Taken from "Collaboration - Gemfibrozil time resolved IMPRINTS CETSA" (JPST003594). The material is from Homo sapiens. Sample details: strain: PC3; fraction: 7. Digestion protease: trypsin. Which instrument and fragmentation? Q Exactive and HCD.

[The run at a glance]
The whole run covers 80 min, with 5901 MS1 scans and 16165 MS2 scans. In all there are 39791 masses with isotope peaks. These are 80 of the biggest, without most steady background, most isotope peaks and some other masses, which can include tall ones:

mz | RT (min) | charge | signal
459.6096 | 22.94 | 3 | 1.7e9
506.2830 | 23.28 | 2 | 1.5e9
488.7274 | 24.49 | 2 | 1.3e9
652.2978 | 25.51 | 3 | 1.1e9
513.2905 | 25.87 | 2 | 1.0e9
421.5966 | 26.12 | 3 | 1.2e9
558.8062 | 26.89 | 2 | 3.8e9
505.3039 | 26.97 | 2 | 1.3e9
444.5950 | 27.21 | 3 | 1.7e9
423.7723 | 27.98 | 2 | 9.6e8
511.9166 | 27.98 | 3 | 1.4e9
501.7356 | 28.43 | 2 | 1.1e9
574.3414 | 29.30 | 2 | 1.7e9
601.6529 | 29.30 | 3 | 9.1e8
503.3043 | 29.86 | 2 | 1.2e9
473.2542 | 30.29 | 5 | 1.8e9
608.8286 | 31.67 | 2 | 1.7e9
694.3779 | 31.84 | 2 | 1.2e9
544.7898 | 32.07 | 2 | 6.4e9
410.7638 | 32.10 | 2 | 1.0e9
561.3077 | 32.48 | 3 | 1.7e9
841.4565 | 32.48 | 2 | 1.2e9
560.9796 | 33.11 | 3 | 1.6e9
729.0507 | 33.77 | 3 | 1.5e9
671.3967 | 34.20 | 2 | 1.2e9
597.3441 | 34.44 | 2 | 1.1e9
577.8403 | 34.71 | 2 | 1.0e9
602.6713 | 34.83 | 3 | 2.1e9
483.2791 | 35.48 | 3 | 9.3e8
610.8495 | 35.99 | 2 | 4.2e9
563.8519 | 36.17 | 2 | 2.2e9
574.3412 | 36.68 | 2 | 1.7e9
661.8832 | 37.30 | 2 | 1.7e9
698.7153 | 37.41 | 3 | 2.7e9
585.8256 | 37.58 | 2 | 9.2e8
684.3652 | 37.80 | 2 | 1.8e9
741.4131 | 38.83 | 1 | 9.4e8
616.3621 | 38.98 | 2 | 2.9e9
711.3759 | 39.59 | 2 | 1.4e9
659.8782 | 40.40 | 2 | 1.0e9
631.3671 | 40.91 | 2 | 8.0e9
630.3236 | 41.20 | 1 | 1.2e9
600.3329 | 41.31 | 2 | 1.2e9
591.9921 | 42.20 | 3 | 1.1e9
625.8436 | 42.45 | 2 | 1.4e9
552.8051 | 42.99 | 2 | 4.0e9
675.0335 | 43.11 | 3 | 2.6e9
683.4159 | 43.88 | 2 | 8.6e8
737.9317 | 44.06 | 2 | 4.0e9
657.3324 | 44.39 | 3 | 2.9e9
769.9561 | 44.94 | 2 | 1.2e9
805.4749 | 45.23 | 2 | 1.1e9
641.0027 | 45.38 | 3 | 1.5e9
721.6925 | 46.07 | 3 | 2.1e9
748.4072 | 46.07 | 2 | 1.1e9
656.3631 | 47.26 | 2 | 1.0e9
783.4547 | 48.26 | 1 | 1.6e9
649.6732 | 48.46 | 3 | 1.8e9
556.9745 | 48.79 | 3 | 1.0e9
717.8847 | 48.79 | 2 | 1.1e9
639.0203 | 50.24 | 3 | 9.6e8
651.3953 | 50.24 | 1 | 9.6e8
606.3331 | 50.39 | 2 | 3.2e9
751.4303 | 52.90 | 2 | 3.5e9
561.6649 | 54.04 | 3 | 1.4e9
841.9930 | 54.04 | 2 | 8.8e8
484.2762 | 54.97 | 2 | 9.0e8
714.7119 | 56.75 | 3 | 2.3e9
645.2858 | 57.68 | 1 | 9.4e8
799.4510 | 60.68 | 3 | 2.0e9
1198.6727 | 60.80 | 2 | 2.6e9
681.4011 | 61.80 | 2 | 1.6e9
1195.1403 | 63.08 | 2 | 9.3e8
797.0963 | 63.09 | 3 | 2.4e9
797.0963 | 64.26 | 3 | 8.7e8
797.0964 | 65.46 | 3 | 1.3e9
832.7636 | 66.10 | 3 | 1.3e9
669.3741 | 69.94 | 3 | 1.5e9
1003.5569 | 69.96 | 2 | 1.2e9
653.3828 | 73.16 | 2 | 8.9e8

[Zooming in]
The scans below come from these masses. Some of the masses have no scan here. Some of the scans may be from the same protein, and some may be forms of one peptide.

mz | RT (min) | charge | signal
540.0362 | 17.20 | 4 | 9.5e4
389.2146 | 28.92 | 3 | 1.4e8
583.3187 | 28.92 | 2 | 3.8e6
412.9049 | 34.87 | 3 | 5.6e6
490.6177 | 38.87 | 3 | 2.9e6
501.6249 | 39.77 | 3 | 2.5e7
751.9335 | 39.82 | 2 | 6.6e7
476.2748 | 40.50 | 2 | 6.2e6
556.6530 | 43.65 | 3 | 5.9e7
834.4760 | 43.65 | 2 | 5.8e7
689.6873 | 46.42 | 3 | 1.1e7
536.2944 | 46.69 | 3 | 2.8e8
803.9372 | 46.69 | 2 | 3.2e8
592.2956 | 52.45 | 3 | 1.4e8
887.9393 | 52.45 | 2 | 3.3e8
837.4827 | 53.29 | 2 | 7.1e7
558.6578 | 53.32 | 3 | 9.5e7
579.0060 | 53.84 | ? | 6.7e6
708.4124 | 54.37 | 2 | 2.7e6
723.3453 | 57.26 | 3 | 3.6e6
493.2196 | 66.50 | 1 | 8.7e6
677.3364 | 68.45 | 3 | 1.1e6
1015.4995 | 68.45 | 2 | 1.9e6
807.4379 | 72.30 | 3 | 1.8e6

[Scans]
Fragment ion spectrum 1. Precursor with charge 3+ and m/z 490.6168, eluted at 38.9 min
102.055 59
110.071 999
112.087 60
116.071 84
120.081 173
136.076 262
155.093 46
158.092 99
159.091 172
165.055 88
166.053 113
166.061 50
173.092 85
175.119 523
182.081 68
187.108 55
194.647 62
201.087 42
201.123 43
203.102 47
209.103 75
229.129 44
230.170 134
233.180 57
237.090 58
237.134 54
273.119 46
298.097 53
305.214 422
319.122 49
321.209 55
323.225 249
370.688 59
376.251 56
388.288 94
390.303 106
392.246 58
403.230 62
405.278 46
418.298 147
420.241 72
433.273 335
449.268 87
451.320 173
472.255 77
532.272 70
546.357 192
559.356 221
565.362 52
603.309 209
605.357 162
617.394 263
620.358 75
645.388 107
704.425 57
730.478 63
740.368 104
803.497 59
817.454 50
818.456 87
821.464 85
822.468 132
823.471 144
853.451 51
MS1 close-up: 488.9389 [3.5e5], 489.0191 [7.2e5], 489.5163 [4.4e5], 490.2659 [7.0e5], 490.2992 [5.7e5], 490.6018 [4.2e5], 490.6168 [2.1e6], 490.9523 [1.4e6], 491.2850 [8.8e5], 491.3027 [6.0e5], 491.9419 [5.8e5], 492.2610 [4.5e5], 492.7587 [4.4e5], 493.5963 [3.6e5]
Assignment: [TMTpro]-QIALHAELDR (prob. 99%)
Source protein: DCC-interacting protein 13-alpha (APPL1, Q9UKG1)
Annotated peaks: 102.055 imm. E, 110.071 imm. H, 112.087 imm. R-17, 158.092 y_1-17, 175.119 y_1, 273.119 y_2-17, 305.214 intact tag, 370.688 y_6(2+), 403.230 y_3, 405.278 a_1, 433.273 b_1, 532.272 y_4, 546.357 b_2, 603.309 y_5, 617.394 b_3, 730.478 b_4, 740.368 y_6, 853.451 y_7

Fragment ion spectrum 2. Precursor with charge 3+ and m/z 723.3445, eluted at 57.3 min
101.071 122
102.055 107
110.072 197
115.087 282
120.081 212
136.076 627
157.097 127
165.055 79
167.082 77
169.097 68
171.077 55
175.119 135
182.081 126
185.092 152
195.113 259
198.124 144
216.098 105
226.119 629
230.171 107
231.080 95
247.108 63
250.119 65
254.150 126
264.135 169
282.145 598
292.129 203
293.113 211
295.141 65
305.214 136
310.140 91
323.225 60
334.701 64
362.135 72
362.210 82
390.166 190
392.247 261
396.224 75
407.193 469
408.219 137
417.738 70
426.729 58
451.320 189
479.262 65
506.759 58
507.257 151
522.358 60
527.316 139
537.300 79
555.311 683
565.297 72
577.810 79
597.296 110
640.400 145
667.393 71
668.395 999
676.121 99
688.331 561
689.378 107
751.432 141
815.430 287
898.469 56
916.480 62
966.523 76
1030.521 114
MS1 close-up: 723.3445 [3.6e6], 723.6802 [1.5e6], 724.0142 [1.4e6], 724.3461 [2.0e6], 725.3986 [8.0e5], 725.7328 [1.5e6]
Assignment: [TMTpro]-SYLM[Oxidation]TNYESAPPSPQY (prob. 99%)
Source protein: Gamma-glutamylcyclotransferase (GGCT, O75223)
Annotated peaks: 101.071 imm. Q, 102.055 imm. E, 136.076 imm. Y, 157.097 internal-PS-28, 167.082 internal-PS-18, 169.097 internal-AP, 182.081 y_1, 185.092 internal-PS, 195.113 internal-PP, 198.124 internal-PQ-28, 216.098 internal-TN, 226.119 internal-PQ, 264.135 internal-PPS-18, 282.145 internal-PPS, 292.129 y_2-18, 293.113 y_2-17, 305.214 intact tag, 310.140 y_2, 390.166 y_3-17, 392.247 b_1, 407.193 y_3, 507.257 internal-PPSPQ, 527.316 a_2, 537.300 b_2-18, 555.311 b_2, 640.400 a_3, 668.395 b_3, 688.331 y_6, 751.432 b_4-64, 815.430 b_4, 898.469 b_5-18, 916.480 b_5, 966.523 b_6-64, 1030.521 b_6

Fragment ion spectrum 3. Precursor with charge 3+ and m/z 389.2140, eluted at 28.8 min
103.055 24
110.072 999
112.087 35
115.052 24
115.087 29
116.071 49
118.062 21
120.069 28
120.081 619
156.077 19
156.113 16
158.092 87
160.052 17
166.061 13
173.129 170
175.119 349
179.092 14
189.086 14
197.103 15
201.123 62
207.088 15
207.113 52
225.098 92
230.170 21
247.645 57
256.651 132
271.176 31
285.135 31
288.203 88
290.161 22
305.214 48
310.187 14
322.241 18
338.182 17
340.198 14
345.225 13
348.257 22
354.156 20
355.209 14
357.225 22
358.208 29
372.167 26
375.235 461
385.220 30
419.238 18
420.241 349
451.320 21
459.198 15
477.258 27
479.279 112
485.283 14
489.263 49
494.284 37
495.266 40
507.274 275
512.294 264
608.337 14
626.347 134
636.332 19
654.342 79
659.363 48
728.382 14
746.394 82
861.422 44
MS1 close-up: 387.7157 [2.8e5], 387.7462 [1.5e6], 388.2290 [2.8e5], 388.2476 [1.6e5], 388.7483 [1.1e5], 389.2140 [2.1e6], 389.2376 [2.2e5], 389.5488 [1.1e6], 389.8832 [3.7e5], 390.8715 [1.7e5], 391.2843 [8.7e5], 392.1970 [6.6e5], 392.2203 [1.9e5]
Assignment: [TMTpro]-DSFHSLR (prob. 99%)
Source protein: Protein max (MAX, P61244)
Annotated peaks: 110.072 imm. H, 112.087 imm. R-17, 120.081 imm. F, 158.092 y_1-17, 173.129 internal-SL-28, 175.119 y_1, 197.103 internal-HS-28, 201.123 internal-SL, 207.088 internal-HS-18, 225.098 internal-HS, 247.645 y_4-18(2+), 256.651 y_4(2+), 271.176 y_2-17, 285.135 internal-FH, 288.203 y_2, 305.214 intact tag, 338.182 internal-HSL, 354.156 internal-SFH-18, 357.225 y_3-18, 358.208 y_3-17, 372.167 internal-SFH, 375.235 y_3, 420.241 b_1, 459.198 internal-SFHS, 479.279 a_2, 489.263 b_2-18, 494.284 y_4-18, 495.266 y_4-17, 507.274 b_2, 512.294 y_4, 626.347 a_3, 636.332 b_3-18, 654.342 b_3, 659.363 y_5, 728.382 y_6-18, 746.394 y_6

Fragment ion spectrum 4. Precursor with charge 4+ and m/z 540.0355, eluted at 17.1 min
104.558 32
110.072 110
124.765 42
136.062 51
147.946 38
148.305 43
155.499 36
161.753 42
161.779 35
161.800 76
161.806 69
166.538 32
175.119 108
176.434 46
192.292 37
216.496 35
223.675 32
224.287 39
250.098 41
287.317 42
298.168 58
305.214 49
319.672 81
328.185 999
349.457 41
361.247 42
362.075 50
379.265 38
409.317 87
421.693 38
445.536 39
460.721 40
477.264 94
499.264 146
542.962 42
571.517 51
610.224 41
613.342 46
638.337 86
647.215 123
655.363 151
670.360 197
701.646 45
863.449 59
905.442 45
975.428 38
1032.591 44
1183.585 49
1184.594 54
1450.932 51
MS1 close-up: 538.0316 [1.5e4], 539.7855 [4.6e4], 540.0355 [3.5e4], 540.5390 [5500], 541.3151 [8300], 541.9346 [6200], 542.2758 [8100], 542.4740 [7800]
Assignment: unidentified

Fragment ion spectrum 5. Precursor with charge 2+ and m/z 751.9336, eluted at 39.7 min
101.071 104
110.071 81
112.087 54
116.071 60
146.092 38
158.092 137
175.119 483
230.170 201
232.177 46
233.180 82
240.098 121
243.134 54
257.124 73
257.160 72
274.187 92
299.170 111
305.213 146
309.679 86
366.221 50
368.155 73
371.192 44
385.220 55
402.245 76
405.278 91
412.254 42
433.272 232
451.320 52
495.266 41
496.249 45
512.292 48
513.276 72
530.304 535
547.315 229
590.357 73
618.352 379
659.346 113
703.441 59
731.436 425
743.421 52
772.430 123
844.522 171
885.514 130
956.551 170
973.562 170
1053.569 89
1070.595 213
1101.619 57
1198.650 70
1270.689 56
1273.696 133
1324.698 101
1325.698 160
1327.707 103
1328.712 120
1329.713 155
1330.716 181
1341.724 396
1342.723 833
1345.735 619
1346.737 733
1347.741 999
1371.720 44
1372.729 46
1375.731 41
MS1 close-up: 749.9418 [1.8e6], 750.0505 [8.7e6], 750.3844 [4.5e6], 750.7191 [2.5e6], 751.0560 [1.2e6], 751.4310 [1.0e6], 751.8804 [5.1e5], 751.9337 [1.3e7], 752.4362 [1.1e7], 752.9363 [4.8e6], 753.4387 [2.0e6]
Assignment: [TMTpro]-QNALLEQQVR (prob. 99%)
Source protein: Protein max (MAX, P61244)
Annotated peaks: 101.071 imm. Q, 112.087 imm. R-17, 158.092 y_1-17, 175.119 y_1, 257.160 y_2-17, 274.187 y_2, 299.170 internal-NAL, 305.213 intact tag, 371.192 internal-LEQ, 385.220 y_3-17, 402.245 y_3, 405.278 a_1, 412.254 internal-NALL, 433.272 b_1, 512.292 y_4-18, 513.276 y_4-17, 530.304 y_4, 547.315 b_2, 590.357 a_3, 618.352 b_3, 659.346 y_5, 703.441 a_4, 731.436 b_4, 743.421 precursor-17(2+), 772.430 y_6, 844.522 b_5, 885.514 y_7, 956.551 y_8, 973.562 b_6, 1053.569 y_9-17, 1070.595 y_9, 1101.619 b_7

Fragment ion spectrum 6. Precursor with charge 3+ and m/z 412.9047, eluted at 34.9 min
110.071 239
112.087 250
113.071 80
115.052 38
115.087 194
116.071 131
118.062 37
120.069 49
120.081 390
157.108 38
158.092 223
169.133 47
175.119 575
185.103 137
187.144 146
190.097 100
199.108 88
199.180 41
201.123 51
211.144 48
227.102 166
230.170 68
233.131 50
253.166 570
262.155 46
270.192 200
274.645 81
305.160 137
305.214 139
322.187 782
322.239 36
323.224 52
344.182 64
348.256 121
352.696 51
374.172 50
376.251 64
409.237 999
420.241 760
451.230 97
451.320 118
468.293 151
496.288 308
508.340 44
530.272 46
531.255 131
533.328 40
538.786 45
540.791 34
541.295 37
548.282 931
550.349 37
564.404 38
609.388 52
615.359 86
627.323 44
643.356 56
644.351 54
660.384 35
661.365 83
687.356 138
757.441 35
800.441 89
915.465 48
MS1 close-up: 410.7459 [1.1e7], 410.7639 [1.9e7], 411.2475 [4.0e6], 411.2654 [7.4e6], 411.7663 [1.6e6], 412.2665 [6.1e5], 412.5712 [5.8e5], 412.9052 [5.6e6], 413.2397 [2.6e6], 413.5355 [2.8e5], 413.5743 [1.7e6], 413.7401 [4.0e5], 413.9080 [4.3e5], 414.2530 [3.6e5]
Assignment: [TMTpro]-DIRPEFR (prob. 99%)
Source protein: Isoform 3 of Nuclear factor 1 X-type (NFIX, Q14938-3) (or a close relative)
Annotated peaks: 112.087 imm. R-17, 120.081 imm. F, 157.108 y_1-18, 158.092 y_1-17, 175.119 y_1, 199.108 internal-PE-28, 227.102 internal-PE, 270.192 internal-IR, 274.645 y_4(2+), 305.160 y_2-17, 305.214 intact tag, 322.187 y_2, 344.182 y_5-17(2+), 352.696 y_5(2+), 374.172 internal-PEF, 409.237 y_6(2+), 420.241 b_1, 451.230 y_3, 496.288 internal-IRPE, 530.272 y_4-18, 531.255 y_4-17, 533.328 b_2, 548.282 y_4, 687.356 y_5-17, 800.441 y_6-17

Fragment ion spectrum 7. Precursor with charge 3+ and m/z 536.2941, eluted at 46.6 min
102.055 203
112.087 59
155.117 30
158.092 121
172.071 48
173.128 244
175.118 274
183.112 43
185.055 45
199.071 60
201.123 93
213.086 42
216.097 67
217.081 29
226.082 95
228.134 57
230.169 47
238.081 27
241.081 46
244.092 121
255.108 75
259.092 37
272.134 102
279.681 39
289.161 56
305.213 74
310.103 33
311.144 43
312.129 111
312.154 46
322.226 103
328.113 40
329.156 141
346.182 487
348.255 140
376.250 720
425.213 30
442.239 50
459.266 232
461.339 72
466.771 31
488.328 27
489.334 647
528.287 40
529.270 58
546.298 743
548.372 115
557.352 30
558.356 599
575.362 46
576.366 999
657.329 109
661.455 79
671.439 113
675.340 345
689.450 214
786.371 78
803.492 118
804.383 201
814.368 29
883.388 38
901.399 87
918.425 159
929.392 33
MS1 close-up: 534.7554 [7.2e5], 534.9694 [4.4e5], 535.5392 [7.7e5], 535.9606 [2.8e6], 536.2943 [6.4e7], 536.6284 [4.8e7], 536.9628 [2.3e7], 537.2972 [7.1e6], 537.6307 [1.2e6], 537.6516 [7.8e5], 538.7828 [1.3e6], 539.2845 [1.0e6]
Assignment: [TMTpro]-ALSLNEESLGNR (prob. 99%)
Source protein: Eukaryotic translation initiation factor 4B (EIF4B, P23588)
Annotated peaks: 102.055 imm. E, 112.087 imm. R-17, 158.092 y_1-17, 172.071 internal-GN, 173.128 internal-LS-28, 175.118 y_1, 183.112 internal-LS-18, 199.071 internal-ES-18, 201.123 internal-LS, 216.097 internal-NE-28, 217.081 internal-ES, 226.082 internal-NE-18, 228.134 internal-LN, 241.081 internal-EE-18, 244.092 internal-NE, 259.092 internal-EE, 272.134 y_2-17, 289.161 y_2, 305.213 intact tag, 329.156 y_3-17, 346.182 y_3, 348.255 a_1, 376.250 b_1, 442.239 y_4-17, 459.266 y_4, 461.339 a_2, 489.334 b_2, 528.287 y_5-18, 529.270 y_5-17, 546.298 y_5, 548.372 a_3, 558.356 b_3-18, 576.366 b_3, 657.329 y_6-18, 661.455 a_4, 671.439 b_4-18, 675.340 y_6, 689.450 b_4, 786.371 y_7-18, 803.492 b_5, 804.383 y_7, 901.399 y_8-17, 918.425 y_8

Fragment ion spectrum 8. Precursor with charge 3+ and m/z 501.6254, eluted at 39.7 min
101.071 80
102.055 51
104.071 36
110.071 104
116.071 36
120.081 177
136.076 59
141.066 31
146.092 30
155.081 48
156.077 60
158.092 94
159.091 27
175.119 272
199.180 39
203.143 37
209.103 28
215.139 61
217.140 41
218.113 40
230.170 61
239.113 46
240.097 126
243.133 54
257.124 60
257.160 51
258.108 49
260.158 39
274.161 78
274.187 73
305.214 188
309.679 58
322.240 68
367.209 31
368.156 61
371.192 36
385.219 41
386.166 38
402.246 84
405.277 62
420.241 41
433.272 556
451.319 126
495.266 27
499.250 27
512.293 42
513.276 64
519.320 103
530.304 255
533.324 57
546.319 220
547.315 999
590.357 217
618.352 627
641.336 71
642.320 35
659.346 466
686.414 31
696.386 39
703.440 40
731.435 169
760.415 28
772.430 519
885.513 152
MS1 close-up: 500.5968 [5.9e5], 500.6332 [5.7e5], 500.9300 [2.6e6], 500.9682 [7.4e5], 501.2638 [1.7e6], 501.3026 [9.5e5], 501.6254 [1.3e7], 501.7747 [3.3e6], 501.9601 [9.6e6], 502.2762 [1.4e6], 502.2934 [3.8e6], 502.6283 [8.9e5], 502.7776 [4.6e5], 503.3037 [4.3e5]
The same neutral mass as scan 5, at another charge and at about the same time. Shared peaks include that scan's b_4, y_1, y_2, y_3, y_4, y_5, y_6 and y_7.
Assignment: [TMTpro]-QNALLEQQVR (prob. 99%)
Source protein: Protein max (MAX, P61244)
Annotated peaks: 101.071 imm. Q, 102.055 imm. E, 158.092 y_1-17, 175.119 y_1, 215.139 internal-LE-28, 240.097 internal-EQ-18, 243.133 internal-LE, 257.124 internal-QQ, 257.160 y_2-17, 258.108 internal-EQ, 274.187 y_2, 305.214 intact tag, 368.156 internal-EQQ-18, 371.192 internal-LEQ, 385.219 y_3-17, 386.166 internal-EQQ, 402.246 y_3, 405.277 a_1, 433.272 b_1, 499.250 internal-LEQQ, 512.293 y_4-18, 513.276 y_4-17, 519.320 a_2, 530.304 y_4, 547.315 b_2, 590.357 a_3, 618.352 b_3, 641.336 y_5-18, 642.320 y_5-17, 659.346 y_5, 703.440 a_4, 731.435 b_4, 772.430 y_6, 885.513 y_7

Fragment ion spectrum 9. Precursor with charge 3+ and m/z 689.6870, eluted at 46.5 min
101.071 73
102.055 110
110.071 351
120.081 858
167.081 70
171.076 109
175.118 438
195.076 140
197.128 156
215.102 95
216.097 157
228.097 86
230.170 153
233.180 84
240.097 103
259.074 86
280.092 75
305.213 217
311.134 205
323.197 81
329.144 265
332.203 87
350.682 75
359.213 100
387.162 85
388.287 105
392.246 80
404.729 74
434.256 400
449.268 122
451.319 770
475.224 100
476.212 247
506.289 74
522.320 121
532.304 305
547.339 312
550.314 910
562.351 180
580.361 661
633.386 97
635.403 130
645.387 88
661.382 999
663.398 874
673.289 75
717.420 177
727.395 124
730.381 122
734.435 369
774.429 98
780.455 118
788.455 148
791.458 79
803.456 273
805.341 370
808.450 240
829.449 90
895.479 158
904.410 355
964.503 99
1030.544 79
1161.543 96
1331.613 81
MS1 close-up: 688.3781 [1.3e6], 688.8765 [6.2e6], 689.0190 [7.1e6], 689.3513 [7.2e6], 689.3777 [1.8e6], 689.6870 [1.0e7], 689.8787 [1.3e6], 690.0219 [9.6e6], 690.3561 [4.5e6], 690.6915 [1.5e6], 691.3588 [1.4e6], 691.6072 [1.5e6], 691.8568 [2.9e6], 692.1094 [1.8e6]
Assignment: [TMTpro]-ELNFSSTEQM[Oxidation]EK[TMTpro] (prob. 99%)
Source protein: Retinal rod rhodopsin-sensitive cGMP 3',5'-cyclic phosphodiesterase subunit delta (PDE6D, O43924)
Annotated peaks: 101.071 imm. Q, 102.055 imm. E, 120.081 imm. F, 305.213 intact tag, 434.256 b_1, 451.319 y_1, 547.339 b_2, 562.351 y_2-18, 580.361 y_2, 633.386 a_3, 661.382 b_3, 663.398 y_3-64, 727.395 y_3, 780.455 a_4, 791.458 y_4-64, 808.450 b_4, 895.479 b_5, 964.503 b_6-18

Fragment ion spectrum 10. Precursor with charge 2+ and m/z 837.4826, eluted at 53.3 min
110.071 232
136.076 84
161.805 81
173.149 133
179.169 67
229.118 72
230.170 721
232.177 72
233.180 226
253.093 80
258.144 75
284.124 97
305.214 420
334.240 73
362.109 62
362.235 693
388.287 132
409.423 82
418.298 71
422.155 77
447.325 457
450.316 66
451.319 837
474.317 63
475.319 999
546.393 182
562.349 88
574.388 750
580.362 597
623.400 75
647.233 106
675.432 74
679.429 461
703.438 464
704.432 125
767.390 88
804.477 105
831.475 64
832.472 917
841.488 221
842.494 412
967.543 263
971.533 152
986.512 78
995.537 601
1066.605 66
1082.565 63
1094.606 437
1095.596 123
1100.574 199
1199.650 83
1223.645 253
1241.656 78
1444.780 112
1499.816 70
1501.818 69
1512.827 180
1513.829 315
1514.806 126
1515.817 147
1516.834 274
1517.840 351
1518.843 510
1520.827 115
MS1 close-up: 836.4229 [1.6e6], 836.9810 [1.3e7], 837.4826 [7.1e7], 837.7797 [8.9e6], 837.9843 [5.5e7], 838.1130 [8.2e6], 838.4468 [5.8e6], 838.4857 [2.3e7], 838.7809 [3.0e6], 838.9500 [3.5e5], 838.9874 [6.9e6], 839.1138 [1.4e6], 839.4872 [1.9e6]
Assignment: [TMTpro]-GLVEEYVEK[TMTpro] (prob. 99%)
Source protein: Mapk-regulated corepressor-interacting protein 1 (MCRIP1, C9JLW8)
Annotated peaks: 136.076 imm. Y, 229.118 internal-VE, 305.214 intact tag, 334.240 a_1, 362.235 b_1, 422.155 internal-EEY, 447.325 a_2, 451.319 y_1, 475.319 b_2, 546.393 a_3, 562.349 y_2-18, 574.388 b_3, 580.362 y_2, 679.429 y_3, 804.477 a_5, 832.472 b_5, 842.494 y_4, 967.543 a_6, 971.533 y_5, 995.537 b_6, 1066.605 a_7, 1082.565 y_6-18, 1094.606 b_7, 1100.574 y_6, 1199.650 y_7, 1223.645 b_8

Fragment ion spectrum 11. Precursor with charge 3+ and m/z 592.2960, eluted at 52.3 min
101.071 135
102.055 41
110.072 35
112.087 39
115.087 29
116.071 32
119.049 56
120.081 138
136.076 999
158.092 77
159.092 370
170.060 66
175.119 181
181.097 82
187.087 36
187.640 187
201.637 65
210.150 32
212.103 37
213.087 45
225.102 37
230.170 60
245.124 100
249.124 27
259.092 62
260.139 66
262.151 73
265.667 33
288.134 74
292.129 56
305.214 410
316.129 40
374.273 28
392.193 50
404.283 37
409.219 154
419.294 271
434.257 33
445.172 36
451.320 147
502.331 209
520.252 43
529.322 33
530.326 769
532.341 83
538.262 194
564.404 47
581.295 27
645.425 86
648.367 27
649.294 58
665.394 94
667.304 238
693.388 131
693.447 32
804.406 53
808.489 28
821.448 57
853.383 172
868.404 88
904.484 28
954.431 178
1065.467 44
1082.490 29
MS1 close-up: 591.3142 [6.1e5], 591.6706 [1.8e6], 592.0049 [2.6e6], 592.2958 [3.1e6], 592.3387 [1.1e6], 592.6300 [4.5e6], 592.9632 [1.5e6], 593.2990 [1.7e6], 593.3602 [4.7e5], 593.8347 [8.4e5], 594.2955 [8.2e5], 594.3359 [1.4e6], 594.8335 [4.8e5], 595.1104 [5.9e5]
Assignment: [TMTpro]-PQYQTWEEFSR (prob. 99%)
Source protein: Signal recognition particle 9 kDa protein (SRP9, P49458)
Annotated peaks: 101.071 imm. Q, 102.055 imm. E, 112.087 imm. R-17, 120.081 imm. F, 136.076 imm. Y, 158.092 y_1-17, 159.092 imm. W, 175.119 y_1, 245.124 y_2-17, 259.092 internal-EE, 260.139 internal-TW-28, 262.151 y_2, 288.134 internal-TW, 292.129 internal-QY, 305.214 intact tag, 316.129 internal-WE, 374.273 a_1, 392.193 y_3-17, 409.219 y_3, 445.172 internal-WEE, 502.331 a_2, 520.252 y_4-18, 530.326 b_2, 538.262 y_4, 649.294 y_5-18, 665.394 a_3, 667.304 y_5, 693.388 b_3, 821.448 b_4, 853.383 y_6, 904.484 b_5-18, 954.431 y_7, 1065.467 y_8-17, 1082.490 y_8

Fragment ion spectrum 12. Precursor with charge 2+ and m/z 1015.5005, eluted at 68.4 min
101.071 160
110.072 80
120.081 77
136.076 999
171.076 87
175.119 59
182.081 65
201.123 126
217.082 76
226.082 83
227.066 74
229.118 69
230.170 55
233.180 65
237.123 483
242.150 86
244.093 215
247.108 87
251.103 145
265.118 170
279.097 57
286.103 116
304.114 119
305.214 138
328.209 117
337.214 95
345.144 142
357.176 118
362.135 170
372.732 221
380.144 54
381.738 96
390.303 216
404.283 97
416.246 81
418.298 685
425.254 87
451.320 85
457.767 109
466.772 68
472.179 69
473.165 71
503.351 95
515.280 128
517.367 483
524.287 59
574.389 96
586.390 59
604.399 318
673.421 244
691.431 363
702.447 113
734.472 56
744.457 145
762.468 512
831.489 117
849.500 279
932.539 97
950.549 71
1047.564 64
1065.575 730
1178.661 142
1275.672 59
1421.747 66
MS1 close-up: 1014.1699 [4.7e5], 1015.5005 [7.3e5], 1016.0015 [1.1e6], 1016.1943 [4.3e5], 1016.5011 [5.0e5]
Assignment: [TMTpro]-IVSSASTDLQDYTYY (prob. 99%)
Source protein: AP-2 complex subunit alpha-1 (AP2A1, O95782)
Annotated peaks: 101.071 imm. Q, 136.076 imm. Y, 182.081 y_1, 201.123 internal-DL-28, 217.082 internal-TD, 229.118 internal-DL, 237.123 internal-YT-28, 242.150 internal-LQ, 244.093 internal-QD, 247.108 internal-YT-18, 251.103 internal-DY-28, 265.118 internal-YT, 279.097 internal-DY, 286.103 internal-STD-18, 304.114 internal-STD, 305.214 intact tag, 345.144 y_2, 357.176 internal-DLQ, 362.135 internal-DYT-18, 380.144 internal-DYT, 390.303 a_1, 418.298 b_1, 517.367 b_2, 586.390 b_3-18, 604.399 b_3, 673.421 b_4-18, 691.431 b_4, 734.472 a_5, 744.457 b_5-18, 762.468 b_5, 831.489 b_6-18, 849.500 b_6, 932.539 b_7-18, 950.549 b_7, 1047.564 b_8-18, 1065.575 b_8, 1178.661 b_9, 1421.747 b_11

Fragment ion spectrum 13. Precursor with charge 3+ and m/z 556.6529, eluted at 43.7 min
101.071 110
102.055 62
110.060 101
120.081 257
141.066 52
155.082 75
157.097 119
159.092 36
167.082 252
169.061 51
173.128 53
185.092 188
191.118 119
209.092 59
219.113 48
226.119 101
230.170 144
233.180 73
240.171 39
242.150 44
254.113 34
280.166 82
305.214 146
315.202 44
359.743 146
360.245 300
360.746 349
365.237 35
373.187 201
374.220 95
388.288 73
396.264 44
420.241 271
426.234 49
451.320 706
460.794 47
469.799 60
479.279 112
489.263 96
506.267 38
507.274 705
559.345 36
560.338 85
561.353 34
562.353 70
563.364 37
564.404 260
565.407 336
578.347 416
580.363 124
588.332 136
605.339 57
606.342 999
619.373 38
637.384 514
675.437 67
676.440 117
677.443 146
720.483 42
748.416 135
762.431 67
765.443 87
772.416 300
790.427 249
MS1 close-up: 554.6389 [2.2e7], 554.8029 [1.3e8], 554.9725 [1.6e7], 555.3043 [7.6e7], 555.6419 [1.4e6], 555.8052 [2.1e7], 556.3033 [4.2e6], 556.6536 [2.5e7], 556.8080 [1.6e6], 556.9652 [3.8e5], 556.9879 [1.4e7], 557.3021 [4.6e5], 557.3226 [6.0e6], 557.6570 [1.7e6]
Assignment: [TMTpro]-DSVPSLQGEK[TMTpro] (prob. 99%)
Source protein: Protein max (MAX, P61244)
Annotated peaks: 101.071 imm. Q, 102.055 imm. E, 157.097 internal-PS-28, 167.082 internal-PS-18, 185.092 internal-PS, 242.150 internal-LQ, 305.214 intact tag, 374.220 y_4-18(2+), 420.241 b_1, 426.234 internal-PSLQ, 451.320 y_1, 479.279 a_2, 489.263 b_2-18, 507.274 b_2, 562.353 y_2-18, 578.347 a_3, 580.363 y_2, 588.332 b_3-18, 606.342 b_3, 619.373 y_3-18, 637.384 y_3, 748.416 y_4-17, 762.431 a_5, 765.443 y_4, 772.416 b_5-18, 790.427 b_5

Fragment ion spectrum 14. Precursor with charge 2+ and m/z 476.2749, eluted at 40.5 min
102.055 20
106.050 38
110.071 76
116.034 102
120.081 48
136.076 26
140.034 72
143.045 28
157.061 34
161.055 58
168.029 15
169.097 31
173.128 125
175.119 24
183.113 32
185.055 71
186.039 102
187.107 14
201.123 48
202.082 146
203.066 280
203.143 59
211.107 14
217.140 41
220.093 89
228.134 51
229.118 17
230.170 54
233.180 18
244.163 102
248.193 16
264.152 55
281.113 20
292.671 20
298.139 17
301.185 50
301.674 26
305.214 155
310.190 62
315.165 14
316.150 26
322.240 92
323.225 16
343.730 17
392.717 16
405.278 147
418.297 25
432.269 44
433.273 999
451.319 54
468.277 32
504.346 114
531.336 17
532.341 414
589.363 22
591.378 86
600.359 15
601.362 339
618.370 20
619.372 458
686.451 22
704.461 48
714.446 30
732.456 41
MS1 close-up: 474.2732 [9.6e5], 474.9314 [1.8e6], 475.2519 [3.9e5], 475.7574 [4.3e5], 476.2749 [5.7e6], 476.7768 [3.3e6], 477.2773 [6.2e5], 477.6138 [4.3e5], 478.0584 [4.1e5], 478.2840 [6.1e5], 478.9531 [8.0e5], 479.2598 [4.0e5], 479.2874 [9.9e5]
Assignment: no peptide assigned

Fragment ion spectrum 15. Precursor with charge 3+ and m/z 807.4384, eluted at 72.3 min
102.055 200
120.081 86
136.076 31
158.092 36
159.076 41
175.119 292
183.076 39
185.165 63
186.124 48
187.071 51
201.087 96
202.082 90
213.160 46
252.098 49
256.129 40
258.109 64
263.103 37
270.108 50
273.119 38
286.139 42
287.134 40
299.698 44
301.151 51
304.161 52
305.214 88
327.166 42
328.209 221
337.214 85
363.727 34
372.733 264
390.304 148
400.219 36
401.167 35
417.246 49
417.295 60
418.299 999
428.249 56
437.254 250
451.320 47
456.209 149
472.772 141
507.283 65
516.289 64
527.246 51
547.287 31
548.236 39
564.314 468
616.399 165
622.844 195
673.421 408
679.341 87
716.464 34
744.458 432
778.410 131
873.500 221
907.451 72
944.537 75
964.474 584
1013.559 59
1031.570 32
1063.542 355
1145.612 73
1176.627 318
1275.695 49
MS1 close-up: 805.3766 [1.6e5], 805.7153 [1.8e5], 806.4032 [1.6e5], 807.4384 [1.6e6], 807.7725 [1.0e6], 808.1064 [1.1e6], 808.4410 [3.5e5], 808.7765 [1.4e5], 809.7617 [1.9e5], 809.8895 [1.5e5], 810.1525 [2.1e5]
Assignment: [TMTpro]-IPTGAEASNVLVGEVDFLER (prob. 99%)
Source protein: Sodium bicarbonate cotransporter 3 (SLC4A7, Q9Y6M7)
Annotated peaks: 102.055 imm. E, 120.081 imm. F, 158.092 y_1-17, 159.076 internal-TG, 175.119 y_1, 183.076 internal-AE-18, 185.165 internal-VL-28, 187.071 internal-GE, 201.087 internal-AE, 202.082 internal-SN, 213.160 internal-VL, 256.129 internal-PTG, 258.109 internal-GAE, 263.103 internal-DF, 273.119 internal-ASN, 286.139 internal-VGE, 287.134 y_2-17, 301.151 internal-SNV, 304.161 y_2, 305.214 intact tag, 327.166 internal-PTGA, 390.304 a_1, 400.219 y_3-17, 401.167 internal-GEVD, 417.246 y_3, 418.299 b_1, 456.209 internal-PTGAE, 527.246 internal-PTGAEA, 547.287 y_4-17, 564.314 y_4, 616.399 b_3, 673.421 b_4, 679.341 y_5, 716.464 a_5, 744.458 b_5, 778.410 y_6, 873.500 b_6, 907.451 y_7, 944.537 b_7, 964.474 y_8, 1013.559 b_8-18, 1031.570 b_8, 1063.542 y_9, 1145.612 b_9, 1176.627 y_10, 1275.695 y_11

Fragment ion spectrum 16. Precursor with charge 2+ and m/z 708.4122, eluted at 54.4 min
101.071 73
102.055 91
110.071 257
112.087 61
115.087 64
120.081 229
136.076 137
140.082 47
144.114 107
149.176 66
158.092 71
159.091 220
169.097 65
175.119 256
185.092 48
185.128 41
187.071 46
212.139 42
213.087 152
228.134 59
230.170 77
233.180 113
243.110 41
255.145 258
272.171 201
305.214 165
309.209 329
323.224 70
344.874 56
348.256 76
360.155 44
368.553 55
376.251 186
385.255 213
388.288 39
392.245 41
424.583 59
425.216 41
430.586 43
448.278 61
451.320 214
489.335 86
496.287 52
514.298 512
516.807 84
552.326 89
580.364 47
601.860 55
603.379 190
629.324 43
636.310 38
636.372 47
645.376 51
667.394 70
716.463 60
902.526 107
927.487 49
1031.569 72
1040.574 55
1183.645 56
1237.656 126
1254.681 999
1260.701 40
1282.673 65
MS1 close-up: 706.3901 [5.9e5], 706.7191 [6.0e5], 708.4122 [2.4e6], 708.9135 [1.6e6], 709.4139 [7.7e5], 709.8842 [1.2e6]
Assignment: [TMTpro]-AINIADELPR (prob. 99%)
Source protein: sn-1-specific diacylglycerol lipase ABHD11 (ABHD11, Q8NFV4)
Annotated peaks: 102.055 imm. E, 112.087 imm. R-17, 158.092 y_1-17, 175.119 y_1, 255.145 y_2-17, 272.171 y_2, 305.214 intact tag, 348.256 a_1, 376.251 b_1, 385.255 y_3, 489.335 b_2, 496.287 y_4-18, 514.298 y_4, 603.379 b_3, 629.324 y_5, 716.463 b_4, 902.526 b_6, 927.487 y_8, 1031.569 b_7, 1040.574 y_9

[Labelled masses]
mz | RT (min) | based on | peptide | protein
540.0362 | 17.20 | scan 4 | unknown | -
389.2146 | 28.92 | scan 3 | [TMTpro]-DSFHSLR | MAX
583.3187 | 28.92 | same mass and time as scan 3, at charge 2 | [TMTpro]-DSFHSLR | MAX
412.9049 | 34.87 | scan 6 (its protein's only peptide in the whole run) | [TMTpro]-DIRPEFR | NFIX (or a close relative) (rests on one peptide)
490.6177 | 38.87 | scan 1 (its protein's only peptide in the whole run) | [TMTpro]-QIALHAELDR | APPL1 (rests on one peptide)
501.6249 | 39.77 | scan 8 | [TMTpro]-QNALLEQQVR | MAX
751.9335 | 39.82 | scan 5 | [TMTpro]-QNALLEQQVR | MAX
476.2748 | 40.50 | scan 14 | unknown | -
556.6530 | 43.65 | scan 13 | [TMTpro]-DSVPSLQGEK[TMTpro] | MAX
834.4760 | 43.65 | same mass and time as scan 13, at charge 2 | [TMTpro]-DSVPSLQGEK[TMTpro] | MAX
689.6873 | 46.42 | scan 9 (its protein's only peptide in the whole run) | [TMTpro]-ELNFSSTEQM[Oxidation]EK[TMTpro] | PDE6D (rests on one peptide)
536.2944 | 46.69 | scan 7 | [TMTpro]-ALSLNEESLGNR | EIF4B
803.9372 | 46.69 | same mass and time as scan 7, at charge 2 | [TMTpro]-ALSLNEESLGNR | EIF4B
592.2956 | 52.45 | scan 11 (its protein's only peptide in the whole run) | [TMTpro]-PQYQTWEEFSR | SRP9 (rests on one peptide)
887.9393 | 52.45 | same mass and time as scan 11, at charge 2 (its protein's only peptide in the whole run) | [TMTpro]-PQYQTWEEFSR | SRP9 (rests on one peptide)
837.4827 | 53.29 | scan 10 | [TMTpro]-GLVEEYVEK[TMTpro] | MCRIP1
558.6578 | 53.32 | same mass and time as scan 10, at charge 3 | [TMTpro]-GLVEEYVEK[TMTpro] | MCRIP1
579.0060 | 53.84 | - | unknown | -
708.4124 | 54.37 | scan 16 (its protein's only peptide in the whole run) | [TMTpro]-AINIADELPR | ABHD11 (rests on one peptide)
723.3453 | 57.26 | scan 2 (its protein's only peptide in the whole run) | [TMTpro]-SYLM[Oxidation]TNYESAPPSPQY | GGCT (rests on one peptide)
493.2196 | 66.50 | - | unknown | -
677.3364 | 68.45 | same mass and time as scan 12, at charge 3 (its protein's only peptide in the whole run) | [TMTpro]-IVSSASTDLQDYTYY | AP2A1 (rests on one peptide)
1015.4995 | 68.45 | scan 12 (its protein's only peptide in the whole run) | [TMTpro]-IVSSASTDLQDYTYY | AP2A1 (rests on one peptide)
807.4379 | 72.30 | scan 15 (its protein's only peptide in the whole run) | [TMTpro]-IPTGAEASNVLVGEVDFLER | SLC4A7 (rests on one peptide)

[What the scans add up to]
- Scans 3, 5, 8 and 13: 3 peptides of Protein max (MAX, P61244). These scans cover residues 41-57 and 91-100 of its 160 residues.